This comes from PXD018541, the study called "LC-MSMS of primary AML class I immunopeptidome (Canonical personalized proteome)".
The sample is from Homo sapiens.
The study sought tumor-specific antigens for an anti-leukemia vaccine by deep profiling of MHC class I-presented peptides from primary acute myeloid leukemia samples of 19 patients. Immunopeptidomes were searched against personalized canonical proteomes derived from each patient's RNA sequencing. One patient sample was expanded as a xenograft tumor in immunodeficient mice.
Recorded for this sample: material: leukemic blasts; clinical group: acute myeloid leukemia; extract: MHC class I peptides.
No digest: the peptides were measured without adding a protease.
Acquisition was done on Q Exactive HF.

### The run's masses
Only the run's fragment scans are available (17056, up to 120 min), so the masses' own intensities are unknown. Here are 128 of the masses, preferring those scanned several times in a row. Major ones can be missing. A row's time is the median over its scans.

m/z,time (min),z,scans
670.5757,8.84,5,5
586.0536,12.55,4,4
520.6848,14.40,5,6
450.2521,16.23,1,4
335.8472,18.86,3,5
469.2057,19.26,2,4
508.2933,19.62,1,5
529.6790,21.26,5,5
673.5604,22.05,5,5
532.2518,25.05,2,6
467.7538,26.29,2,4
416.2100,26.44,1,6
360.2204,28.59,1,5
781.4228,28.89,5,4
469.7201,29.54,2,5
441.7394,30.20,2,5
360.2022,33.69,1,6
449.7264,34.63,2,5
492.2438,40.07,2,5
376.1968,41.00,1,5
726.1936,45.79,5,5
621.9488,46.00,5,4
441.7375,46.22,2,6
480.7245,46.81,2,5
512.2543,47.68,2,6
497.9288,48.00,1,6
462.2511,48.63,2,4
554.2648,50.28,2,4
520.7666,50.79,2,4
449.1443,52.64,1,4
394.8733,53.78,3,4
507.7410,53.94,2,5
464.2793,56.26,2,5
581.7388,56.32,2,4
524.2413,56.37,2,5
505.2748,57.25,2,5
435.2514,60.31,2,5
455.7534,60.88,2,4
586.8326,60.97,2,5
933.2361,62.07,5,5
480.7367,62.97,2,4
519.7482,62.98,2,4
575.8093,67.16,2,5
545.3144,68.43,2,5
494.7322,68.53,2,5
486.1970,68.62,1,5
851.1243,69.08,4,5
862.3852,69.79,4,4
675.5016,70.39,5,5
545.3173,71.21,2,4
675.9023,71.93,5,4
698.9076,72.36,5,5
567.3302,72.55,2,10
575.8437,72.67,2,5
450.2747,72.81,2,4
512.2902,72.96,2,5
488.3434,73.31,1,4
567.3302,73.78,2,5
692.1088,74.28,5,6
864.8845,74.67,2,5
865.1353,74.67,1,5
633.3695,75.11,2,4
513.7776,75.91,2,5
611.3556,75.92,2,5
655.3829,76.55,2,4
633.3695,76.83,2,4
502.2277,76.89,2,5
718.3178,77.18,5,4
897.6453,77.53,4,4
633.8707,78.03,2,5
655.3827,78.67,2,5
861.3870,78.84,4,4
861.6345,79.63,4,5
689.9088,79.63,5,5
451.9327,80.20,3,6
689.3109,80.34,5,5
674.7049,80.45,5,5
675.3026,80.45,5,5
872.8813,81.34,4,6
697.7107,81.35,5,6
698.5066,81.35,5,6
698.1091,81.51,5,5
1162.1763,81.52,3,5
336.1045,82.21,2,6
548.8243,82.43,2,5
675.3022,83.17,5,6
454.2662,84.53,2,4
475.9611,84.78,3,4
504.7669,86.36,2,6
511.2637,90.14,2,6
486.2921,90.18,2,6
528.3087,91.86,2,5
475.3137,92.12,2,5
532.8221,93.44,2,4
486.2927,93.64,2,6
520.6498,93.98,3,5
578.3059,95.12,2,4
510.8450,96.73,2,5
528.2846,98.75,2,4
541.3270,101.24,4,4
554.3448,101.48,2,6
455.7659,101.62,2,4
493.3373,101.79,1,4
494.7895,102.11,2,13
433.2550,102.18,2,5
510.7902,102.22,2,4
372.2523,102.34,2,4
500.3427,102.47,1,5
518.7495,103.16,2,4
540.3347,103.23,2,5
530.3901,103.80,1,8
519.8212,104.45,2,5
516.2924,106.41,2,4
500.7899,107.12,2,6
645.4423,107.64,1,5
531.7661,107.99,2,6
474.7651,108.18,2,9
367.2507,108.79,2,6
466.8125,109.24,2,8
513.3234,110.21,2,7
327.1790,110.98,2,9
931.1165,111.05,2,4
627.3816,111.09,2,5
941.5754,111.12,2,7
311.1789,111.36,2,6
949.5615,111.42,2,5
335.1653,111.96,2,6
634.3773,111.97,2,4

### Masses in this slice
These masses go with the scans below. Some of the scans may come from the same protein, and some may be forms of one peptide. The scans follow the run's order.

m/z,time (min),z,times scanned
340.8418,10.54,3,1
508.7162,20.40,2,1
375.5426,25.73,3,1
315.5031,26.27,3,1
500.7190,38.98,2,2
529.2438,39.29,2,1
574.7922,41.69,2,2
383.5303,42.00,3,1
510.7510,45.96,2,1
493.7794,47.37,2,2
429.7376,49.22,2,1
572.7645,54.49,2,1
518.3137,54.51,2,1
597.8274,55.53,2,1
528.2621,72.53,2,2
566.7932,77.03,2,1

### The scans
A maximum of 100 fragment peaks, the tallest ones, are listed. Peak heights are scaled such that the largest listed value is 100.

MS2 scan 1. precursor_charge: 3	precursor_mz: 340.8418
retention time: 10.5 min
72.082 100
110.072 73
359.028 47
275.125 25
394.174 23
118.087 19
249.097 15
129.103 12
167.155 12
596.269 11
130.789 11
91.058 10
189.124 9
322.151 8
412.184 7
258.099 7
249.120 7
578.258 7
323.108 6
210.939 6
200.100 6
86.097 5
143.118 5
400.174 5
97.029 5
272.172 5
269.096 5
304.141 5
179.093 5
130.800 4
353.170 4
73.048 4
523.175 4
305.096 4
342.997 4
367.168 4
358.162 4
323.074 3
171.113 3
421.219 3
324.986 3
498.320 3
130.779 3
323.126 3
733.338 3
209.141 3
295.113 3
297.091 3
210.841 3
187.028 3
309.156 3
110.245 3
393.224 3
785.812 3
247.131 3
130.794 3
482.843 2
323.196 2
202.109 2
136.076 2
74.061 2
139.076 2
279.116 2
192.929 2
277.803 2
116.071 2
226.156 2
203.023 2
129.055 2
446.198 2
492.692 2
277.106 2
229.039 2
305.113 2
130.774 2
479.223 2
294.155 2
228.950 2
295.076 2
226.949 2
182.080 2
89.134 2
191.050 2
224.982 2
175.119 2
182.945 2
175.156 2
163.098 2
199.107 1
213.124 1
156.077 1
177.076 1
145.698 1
Call: HHHPSHVAV (confident, 99%)
Fragment ions: y(1) at 118.09 | y(2) at 189.12 | b(2) at 275.13 | b(3) at 412.18 | b(5) at 596.27 | b(6)(2+) at 367.17 | y(2)-H2O at 171.11 | b(3)-H2O at 394.17 | b(5)-H2O at 578.26 | b(6)-H2O(2+) at 358.16 | a(2) at 247.13 | int. HPS-H2O at 304.14 | int. HPS at 322.15 | int. PSHV at 421.22 | imm(V) at 72.08 | imm(H) at 110.07

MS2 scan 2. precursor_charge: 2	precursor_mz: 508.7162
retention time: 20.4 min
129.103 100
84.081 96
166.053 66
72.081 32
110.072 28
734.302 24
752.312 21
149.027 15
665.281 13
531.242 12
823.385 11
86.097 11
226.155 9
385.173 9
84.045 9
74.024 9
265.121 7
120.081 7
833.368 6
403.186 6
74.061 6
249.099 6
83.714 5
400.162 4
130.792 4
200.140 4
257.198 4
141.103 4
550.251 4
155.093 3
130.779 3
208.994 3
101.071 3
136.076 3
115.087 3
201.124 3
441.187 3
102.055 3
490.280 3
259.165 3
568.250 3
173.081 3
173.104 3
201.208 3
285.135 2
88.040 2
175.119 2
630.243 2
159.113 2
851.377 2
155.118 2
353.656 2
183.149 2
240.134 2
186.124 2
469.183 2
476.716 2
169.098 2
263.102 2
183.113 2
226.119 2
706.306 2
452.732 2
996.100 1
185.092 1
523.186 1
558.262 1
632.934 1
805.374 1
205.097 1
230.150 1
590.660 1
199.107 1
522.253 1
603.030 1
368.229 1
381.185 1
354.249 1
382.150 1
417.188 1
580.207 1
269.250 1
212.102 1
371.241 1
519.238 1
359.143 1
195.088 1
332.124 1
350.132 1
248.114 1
Call: HQHFDSVM[Oxidation] (confident, 99%)
Fragment ions: y(1) at 166.05 | y(2) at 265.12 | b(3) at 403.19 | b(4) at 550.25 | b(5) at 665.28 | b(6) at 752.31 | b(7) at 851.38 | y(1)-CH4SO at 102.06 | y(2)-CH4SO at 201.12 | b(2)-H2O at 248.11 | b(2)-NH3 at 249.10 | b(3)-H2O at 385.17 | b(6)-H2O at 734.30 | b(7)-H2O at 833.37 | b(7)-H2O(2+) at 417.19 | a(7) at 823.39 | p-CH4SO(2+) at 476.72 | int. HFD at 400.16 | imm(V) at 72.08 | imm(Q-NH3) at 84.05 | imm(D) at 88.04 | imm(Q) at 101.07 | imm(H) at 110.07 | imm(F) at 120.08

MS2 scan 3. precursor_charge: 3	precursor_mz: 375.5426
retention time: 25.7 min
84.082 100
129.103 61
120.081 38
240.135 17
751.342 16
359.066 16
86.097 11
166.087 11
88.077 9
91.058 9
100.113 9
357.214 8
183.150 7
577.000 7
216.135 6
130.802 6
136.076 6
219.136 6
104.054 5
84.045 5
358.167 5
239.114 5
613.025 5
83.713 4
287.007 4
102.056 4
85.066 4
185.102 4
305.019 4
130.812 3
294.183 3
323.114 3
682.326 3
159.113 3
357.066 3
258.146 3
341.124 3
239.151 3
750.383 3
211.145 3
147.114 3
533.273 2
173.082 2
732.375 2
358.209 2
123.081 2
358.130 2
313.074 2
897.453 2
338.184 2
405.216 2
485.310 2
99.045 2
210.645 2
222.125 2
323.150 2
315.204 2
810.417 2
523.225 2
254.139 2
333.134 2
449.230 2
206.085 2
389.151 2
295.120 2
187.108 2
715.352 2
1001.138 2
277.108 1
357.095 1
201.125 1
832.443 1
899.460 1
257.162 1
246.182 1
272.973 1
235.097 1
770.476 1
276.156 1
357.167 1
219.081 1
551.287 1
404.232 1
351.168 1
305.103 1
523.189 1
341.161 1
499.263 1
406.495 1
Call: KVSKMEQKF (confident, 99%)
Fragment ions: y(1) at 166.09 | y(2) at 294.18 | y(4) at 551.29 | y(5) at 682.33 | y(6) at 810.42 | y(7) at 897.45 | y(7)(2+) at 449.23 | b(3) at 315.20 | y(3)-H2O at 404.23 | y(3)-NH3 at 405.22 | y(4)-H2O at 533.27 | b(2)-NH3 at 211.15 | imm(E-H2O) at 84.05 | imm(K-NH3) at 84.08 | imm(E) at 102.06 | imm(M) at 104.05 | imm(F) at 120.08

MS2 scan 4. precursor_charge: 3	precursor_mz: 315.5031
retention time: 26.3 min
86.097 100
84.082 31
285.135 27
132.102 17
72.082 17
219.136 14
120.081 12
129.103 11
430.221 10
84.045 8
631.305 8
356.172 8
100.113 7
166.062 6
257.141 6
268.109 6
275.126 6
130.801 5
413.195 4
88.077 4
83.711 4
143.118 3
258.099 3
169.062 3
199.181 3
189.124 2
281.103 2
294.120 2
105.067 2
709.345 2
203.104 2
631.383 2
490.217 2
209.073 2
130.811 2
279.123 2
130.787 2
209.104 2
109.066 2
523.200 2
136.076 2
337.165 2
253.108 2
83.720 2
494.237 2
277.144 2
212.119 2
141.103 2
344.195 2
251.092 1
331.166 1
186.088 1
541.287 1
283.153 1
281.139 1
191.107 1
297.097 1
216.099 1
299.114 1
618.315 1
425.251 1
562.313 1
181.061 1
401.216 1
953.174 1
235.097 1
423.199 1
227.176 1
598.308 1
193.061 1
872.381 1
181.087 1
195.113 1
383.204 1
Call: FHAGKSQGL (confident, 99%)
Fragment ions: y(1) at 132.10 | y(2) at 189.12 | b(2) at 285.14 | b(3) at 356.17 | b(4) at 413.20 | b(5) at 541.29 | a(2) at 257.14 | int. QG at 186.09 | int. HA at 209.10 | int. SQ at 216.10 | int. KSQ at 344.20 | int. GKSQ at 401.22 | imm(Q-NH3) at 84.05 | imm(K-NH3) at 84.08 | imm(L/I) at 86.10 | imm(F) at 120.08

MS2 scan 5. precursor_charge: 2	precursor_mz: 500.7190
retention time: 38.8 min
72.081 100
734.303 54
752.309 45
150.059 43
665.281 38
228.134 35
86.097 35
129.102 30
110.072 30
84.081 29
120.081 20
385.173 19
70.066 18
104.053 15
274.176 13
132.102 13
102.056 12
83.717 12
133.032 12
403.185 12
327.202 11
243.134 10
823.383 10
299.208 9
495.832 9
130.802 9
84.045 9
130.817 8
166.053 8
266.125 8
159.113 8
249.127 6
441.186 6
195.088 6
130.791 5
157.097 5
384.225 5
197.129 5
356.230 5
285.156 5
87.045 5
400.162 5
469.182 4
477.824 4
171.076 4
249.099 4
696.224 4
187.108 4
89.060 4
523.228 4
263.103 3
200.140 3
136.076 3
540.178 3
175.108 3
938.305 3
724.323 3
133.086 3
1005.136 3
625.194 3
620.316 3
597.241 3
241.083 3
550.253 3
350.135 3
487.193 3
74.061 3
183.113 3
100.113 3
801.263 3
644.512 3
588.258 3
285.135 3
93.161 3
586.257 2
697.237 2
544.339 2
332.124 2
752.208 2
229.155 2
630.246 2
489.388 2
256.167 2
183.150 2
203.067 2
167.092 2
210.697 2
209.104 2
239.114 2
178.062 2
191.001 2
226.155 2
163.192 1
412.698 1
Relative to scan 2, this peptide measures about 15.99 Da lighter. The peaks in common include that scan's b(3), b(4), b(5) and b(6). Shifted by that mass: that scan's y(1) to 150.06, y(2) to 249.13.
Call: HQHFDSVM (confident, 99%)
Fragment ions: y(1) at 150.06 | y(2) at 249.13 | b(2) at 266.13 | b(3) at 403.19 | b(4) at 550.25 | b(5) at 665.28 | b(6) at 752.31 | b(2)-NH3 at 249.10 | b(3)-H2O at 385.17 | b(6)-H2O at 734.30 | int. SV-CO at 159.11 | int. SV at 187.11 | int. DS at 203.07 | int. FD at 263.10 | int. HF at 285.14 | int. FDS-H2O at 332.12 | int. FDS at 350.14 | int. HFD at 400.16 | int. HFDS at 487.19 | imm(V) at 72.08 | imm(Q-NH3) at 84.05 | imm(M) at 104.05 | imm(H) at 110.07 | imm(F) at 120.08

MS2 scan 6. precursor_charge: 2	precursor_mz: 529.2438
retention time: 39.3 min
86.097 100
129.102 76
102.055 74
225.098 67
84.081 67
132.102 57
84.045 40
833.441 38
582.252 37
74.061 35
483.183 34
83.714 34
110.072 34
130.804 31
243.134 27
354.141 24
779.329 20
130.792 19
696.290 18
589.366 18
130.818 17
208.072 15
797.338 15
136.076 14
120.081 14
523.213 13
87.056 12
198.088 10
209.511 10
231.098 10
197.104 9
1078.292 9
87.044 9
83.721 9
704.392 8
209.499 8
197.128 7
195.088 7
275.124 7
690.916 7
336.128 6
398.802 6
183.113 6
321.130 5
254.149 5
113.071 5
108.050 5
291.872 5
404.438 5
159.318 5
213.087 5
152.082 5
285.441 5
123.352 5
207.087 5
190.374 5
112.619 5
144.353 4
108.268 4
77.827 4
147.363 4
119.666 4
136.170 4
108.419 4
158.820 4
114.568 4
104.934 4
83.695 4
Call: SHEEVNTEL (confident, 99%)
Fragment ions: y(1) at 132.10 | b(2) at 225.10 | b(3) at 354.14 | b(4) at 483.18 | b(5) at 582.25 | b(6) at 696.29 | b(7) at 797.34 | y(2)-H2O at 243.13 | b(2)-H2O at 207.09 | b(3)-H2O at 336.13 | b(7)-H2O at 779.33 | a(2) at 197.10 | imm(T) at 74.06 | imm(E-H2O) at 84.05 | imm(L/I) at 86.10 | imm(N) at 87.06 | imm(E) at 102.06 | imm(H) at 110.07

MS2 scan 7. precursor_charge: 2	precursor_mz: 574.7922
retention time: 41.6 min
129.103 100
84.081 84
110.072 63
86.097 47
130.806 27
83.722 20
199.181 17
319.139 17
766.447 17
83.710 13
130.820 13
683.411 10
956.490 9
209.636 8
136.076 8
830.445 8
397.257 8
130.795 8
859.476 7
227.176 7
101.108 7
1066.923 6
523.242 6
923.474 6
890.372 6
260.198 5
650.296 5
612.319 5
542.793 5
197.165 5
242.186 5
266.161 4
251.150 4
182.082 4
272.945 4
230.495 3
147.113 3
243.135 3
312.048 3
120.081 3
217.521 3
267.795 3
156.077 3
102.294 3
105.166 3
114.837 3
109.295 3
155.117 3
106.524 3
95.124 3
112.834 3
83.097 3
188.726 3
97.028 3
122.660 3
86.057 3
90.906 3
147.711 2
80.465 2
Call: KLQEALM[Oxidation]HY (confident, 99%)
Fragment ions: y(1) at 182.08 | y(2) at 319.14 | y(5) at 650.30 | b(2) at 242.19 | b(6) at 683.41 | b(7) at 830.45 | y(7)-NH3 at 890.37 | y(8)-CH4SO at 956.49 | b(7)-CH4SO at 766.45 | a(1) at 101.11 | p-CH4SO(2+) at 542.79 | imm(K-NH3) at 84.08 | imm(L/I) at 86.10 | imm(H) at 110.07 | imm(Y) at 136.08

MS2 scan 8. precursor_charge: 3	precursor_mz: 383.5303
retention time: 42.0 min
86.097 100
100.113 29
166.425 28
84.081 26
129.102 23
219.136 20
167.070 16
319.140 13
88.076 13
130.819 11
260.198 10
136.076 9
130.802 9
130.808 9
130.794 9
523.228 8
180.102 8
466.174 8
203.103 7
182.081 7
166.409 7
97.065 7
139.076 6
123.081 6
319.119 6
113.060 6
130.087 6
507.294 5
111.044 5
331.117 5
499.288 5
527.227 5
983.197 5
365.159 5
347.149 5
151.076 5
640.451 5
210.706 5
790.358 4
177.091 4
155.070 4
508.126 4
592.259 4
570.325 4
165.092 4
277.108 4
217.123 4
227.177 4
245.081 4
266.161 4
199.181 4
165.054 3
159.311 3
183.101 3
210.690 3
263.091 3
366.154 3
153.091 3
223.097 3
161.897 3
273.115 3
Call: KLQEALM[Oxidation]HY (confident, 99%)
Fragment ions: y(1) at 182.08 | y(2) at 319.14 | y(3) at 466.17 | b(4) at 499.29 | b(5) at 570.33 | imm(K-NH3) at 84.08 | imm(L/I) at 86.10 | imm(Y) at 136.08

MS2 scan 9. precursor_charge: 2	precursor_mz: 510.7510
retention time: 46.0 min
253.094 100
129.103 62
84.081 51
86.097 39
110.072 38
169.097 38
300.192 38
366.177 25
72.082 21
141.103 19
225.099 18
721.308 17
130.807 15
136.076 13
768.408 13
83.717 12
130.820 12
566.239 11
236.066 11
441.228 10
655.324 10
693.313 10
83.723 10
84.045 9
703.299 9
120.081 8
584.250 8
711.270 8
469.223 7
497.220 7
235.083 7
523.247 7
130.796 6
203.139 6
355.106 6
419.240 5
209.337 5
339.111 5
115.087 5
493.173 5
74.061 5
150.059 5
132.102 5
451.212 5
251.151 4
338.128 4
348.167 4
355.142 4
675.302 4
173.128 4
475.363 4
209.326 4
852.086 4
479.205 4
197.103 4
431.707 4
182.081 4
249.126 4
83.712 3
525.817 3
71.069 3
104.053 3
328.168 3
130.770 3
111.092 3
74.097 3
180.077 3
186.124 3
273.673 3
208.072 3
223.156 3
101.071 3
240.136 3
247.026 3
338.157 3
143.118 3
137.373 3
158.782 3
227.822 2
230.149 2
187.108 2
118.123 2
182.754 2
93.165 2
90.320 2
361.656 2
Call: DHIMSHPAL (confident, 99%)
Fragment ions: y(1) at 132.10 | y(2) at 203.14 | y(3) at 300.19 | y(6) at 655.32 | y(6)(2+) at 328.17 | y(7) at 768.41 | b(2) at 253.09 | b(3) at 366.18 | b(4) at 497.22 | b(5) at 584.25 | b(6) at 721.31 | y(4)-H2O at 419.24 | b(2)-H2O at 235.08 | b(3)-H2O at 348.17 | b(4)-H2O at 479.21 | b(5)-H2O at 566.24 | b(6)-H2O at 703.30 | a(2) at 225.10 | a(4) at 469.22 | a(6) at 693.31 | int. PA-CO at 141.10 | int. PA at 169.10 | int. HI-CO at 223.16 | int. HI at 251.15 | imm(L/I) at 86.10 | imm(M) at 104.05 | imm(H) at 110.07

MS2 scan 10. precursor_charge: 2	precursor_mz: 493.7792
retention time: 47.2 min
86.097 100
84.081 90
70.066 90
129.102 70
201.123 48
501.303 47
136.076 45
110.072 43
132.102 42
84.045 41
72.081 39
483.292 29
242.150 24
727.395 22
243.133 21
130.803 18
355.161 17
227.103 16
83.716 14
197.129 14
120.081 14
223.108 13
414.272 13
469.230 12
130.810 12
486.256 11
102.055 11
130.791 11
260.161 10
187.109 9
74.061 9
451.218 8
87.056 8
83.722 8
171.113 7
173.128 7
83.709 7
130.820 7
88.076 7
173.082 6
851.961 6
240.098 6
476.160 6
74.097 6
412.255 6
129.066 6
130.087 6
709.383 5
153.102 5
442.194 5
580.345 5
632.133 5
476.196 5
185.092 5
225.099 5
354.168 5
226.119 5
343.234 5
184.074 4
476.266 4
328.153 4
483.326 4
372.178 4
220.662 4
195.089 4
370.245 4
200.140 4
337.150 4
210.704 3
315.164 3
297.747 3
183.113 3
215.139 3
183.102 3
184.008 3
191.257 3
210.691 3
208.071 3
Call: KTLASPEQL (confident, 99%)
Fragment ions: y(1) at 132.10 | y(2) at 260.16 | y(4) at 486.26 | b(3) at 343.23 | b(4) at 414.27 | b(5) at 501.30 | b(7) at 727.40 | y(2)-NH3 at 243.13 | y(3)-NH3 at 372.18 | y(4)-NH3 at 469.23 | b(5)-H2O at 483.29 | b(5)-H2O(2+) at 242.15 | b(6)-H2O at 580.35 | b(7)-H2O at 709.38 | int. PEQ-H2O at 337.15 | int. PEQ at 355.16 | int. SPEQ at 442.19 | imm(P) at 70.07 | imm(T) at 74.06 | imm(E-H2O) at 84.05 | imm(K-NH3) at 84.08 | imm(L/I) at 86.10 | imm(E) at 102.06

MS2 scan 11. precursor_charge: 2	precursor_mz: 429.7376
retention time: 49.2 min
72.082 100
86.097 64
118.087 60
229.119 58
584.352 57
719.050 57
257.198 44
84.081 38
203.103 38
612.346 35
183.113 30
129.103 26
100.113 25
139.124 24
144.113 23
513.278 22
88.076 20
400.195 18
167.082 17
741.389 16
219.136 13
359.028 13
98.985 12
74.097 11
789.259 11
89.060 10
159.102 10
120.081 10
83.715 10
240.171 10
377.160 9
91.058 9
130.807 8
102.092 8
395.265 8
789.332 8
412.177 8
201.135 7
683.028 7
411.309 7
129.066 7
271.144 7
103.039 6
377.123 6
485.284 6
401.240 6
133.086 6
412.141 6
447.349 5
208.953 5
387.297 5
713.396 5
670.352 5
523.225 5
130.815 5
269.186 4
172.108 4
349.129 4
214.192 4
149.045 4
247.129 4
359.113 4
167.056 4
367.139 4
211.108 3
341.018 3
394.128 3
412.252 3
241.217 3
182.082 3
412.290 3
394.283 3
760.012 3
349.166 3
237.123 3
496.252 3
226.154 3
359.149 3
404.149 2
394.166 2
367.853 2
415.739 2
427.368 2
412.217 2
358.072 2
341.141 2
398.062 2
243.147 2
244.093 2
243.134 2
Call: AGDRLVEV (fairly confident, 95%)
Fragment ions: y(1) at 118.09 | y(2) at 247.13 | b(2) at 129.07 | b(3) at 244.09 | b(4) at 400.20 | b(5) at 513.28 | b(6) at 612.35 | b(7) at 741.39 | y(2)-H2O at 229.12 | b(5)-NH3 at 496.25 | a(5) at 485.28 | a(6) at 584.35 | a(7) at 713.40 | imm(V) at 72.08 | imm(L/I) at 86.10

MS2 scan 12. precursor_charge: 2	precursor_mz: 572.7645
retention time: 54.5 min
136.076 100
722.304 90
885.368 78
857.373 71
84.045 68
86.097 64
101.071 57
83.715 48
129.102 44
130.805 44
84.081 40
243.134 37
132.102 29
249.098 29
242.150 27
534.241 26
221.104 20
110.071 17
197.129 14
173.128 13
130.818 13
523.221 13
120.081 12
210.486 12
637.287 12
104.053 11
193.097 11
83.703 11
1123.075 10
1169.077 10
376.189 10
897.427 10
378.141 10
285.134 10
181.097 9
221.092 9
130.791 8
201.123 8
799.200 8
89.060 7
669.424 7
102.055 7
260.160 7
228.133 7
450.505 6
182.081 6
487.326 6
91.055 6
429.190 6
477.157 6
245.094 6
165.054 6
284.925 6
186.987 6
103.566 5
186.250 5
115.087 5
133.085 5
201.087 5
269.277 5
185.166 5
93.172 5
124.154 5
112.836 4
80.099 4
Call: [Gln->pyro-Glu]-QHERMGYQL (confident, 99%)
Fragment ions: y(1) at 132.10 | y(2) at 260.16 | b(2) at 249.10 | b(3) at 378.14 | b(4) at 534.24 | b(6) at 722.30 | b(7) at 885.37 | y(2)-H2O at 242.15 | y(2)-NH3 at 243.13 | a(1) at 84.05 | a(2) at 221.10 | a(7) at 857.37 | int. GY-CO at 193.10 | int. GY at 221.09 | imm(L/I) at 86.10 | imm(Q) at 101.07 | imm(E) at 102.06 | imm(M) at 104.05 | imm(H) at 110.07 | imm(Y) at 136.08

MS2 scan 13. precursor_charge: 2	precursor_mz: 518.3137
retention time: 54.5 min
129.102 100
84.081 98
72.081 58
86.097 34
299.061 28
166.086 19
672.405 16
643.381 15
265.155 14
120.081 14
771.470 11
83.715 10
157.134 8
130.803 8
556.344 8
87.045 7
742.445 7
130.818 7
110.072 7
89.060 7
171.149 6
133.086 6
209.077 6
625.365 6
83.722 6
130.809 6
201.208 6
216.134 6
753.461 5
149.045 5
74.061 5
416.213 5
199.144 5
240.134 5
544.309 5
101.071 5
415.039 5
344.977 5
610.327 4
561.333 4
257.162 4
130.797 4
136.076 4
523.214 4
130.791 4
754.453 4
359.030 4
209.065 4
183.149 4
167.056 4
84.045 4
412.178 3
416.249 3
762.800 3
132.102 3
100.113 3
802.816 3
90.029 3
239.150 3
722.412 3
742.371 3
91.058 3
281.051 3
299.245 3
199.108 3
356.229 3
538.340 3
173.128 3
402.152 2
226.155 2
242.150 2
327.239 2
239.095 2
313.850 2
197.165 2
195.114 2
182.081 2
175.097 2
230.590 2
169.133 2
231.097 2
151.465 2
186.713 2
Call: KSSIQKVVF (confident, 99%)
Fragment ions: y(1) at 166.09 | y(2) at 265.16 | b(2) at 216.13 | b(4) at 416.25 | b(5) at 544.31 | b(6) at 672.41 | b(7) at 771.47 | b(2)-NH3 at 199.11 | b(7)-H2O at 753.46 | b(7)-NH3 at 754.45 | int. KVV at 327.24 | int. QKV at 356.23 | int. SSIQ at 416.21 | imm(V) at 72.08 | imm(Q-NH3) at 84.05 | imm(K-NH3) at 84.08 | imm(L/I) at 86.10 | imm(Q) at 101.07 | imm(F) at 120.08

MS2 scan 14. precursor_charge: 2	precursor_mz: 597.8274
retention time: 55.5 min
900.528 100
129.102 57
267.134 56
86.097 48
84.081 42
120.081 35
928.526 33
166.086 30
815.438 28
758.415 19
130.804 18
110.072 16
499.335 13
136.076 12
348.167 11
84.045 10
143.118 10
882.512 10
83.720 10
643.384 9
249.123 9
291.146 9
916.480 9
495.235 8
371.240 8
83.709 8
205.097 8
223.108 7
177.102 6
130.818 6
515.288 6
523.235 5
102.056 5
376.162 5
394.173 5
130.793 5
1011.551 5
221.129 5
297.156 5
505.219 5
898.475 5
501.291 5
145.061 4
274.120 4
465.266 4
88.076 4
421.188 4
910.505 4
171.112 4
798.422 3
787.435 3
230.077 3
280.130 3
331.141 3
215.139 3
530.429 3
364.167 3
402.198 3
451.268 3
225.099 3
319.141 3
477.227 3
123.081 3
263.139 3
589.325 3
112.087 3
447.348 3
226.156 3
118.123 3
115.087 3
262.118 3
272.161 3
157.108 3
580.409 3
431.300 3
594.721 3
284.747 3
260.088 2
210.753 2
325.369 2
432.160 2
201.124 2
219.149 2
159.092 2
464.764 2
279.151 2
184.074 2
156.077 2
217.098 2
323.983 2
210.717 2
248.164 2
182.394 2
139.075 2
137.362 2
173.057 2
Call: RTLKSGDGITF (confident, 99%)
Fragment ions: y(1) at 166.09 | y(2) at 267.13 | b(3) at 371.24 | b(4) at 499.34 | b(6) at 643.38 | b(7) at 758.42 | b(8) at 815.44 | b(9) at 928.53 | b(9)(2+) at 464.76 | b(10)(2+) at 515.29 | y(2)-H2O at 249.12 | b(9)-H2O at 910.51 | b(10)-H2O at 1011.55 | a(9) at 900.53 | int. GDG at 230.08 | int. SGD at 260.09 | int. GIT at 272.16 | imm(K-NH3) at 84.08 | imm(L/I) at 86.10 | imm(R-NH3) at 112.09 | imm(F) at 120.08

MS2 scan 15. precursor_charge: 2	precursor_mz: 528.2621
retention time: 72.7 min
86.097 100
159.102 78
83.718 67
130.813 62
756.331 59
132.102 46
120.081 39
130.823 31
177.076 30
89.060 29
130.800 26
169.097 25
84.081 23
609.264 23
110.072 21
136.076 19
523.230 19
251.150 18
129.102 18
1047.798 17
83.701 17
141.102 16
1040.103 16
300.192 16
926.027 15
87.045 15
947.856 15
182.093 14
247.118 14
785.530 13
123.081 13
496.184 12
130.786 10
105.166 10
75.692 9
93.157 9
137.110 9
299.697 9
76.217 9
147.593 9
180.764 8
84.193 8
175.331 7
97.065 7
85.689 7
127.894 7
Call: IHNEDFPAL (fairly confident, 95%)
Fragment ions: y(1) at 132.10 | y(3) at 300.19 | b(2) at 251.15 | b(5) at 609.26 | b(6) at 756.33 | imm(L/I) at 86.10 | imm(H) at 110.07 | imm(F) at 120.08

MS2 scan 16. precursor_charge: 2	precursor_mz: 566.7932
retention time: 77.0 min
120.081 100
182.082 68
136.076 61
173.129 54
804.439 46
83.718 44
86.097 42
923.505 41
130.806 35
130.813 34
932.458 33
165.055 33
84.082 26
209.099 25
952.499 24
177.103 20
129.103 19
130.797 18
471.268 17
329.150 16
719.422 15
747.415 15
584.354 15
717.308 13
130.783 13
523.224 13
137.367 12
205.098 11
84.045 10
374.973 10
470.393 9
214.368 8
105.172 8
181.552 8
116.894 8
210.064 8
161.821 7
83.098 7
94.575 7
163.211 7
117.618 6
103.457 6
Call: SINRIYGFY (confident, 99%)
Fragment ions: y(1) at 182.08 | y(2) at 329.15 | y(7) at 932.46 | b(4) at 471.27 | b(5) at 584.35 | b(6) at 747.42 | b(7) at 804.44 | a(2) at 173.13 | a(6) at 719.42 | int. GF-CO at 177.10 | int. GF at 205.10 | imm(L/I) at 86.10 | imm(F) at 120.08 | imm(Y) at 136.08

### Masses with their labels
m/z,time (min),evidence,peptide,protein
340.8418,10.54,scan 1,HHHPSHVAV,TSC22D1
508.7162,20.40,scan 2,HQHFDSVM[Oxidation],MOB1A
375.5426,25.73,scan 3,KVSKMEQKF,NBN
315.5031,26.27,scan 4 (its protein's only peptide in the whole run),FHAGKSQGL,GPBP1 (rests on one peptide)
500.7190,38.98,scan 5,HQHFDSVM,MOB1A
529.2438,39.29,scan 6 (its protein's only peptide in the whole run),SHEEVNTEL,INTS6 (rests on one peptide)
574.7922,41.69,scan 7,KLQEALM[Oxidation]HY,OGT
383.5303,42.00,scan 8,KLQEALM[Oxidation]HY,OGT
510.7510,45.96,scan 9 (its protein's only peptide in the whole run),DHIMSHPAL,TRMT13 (rests on one peptide)
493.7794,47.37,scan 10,KTLASPEQL,TSC22D1 (or a close relative)
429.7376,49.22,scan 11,AGDRLVEV,NHERF1 (or a close relative)
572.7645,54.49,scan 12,[Gln->pyro-Glu]-QHERMGYQL,TCF3
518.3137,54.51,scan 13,KSSIQKVVF,RRAGD (or a close relative)
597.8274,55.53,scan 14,RTLKSGDGITF,NBN
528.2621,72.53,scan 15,IHNEDFPAL,CNOT2
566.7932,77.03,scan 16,SINRIYGFY,PPP1CA (or a close relative)

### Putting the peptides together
- Scans 1 and 10: 2 peptides of TSC22 domain family protein 1 (TSC22D1, Q15714). These scans cover residues 236-244 and 1028-1036 of its 1073 residues. 1 of the peptides could also come from a close relative.
- Scans 3 and 14: 2 peptides of Nibrin (NBN, O60934). These scans cover residues 89-99 and 385-393 of its 754 residues.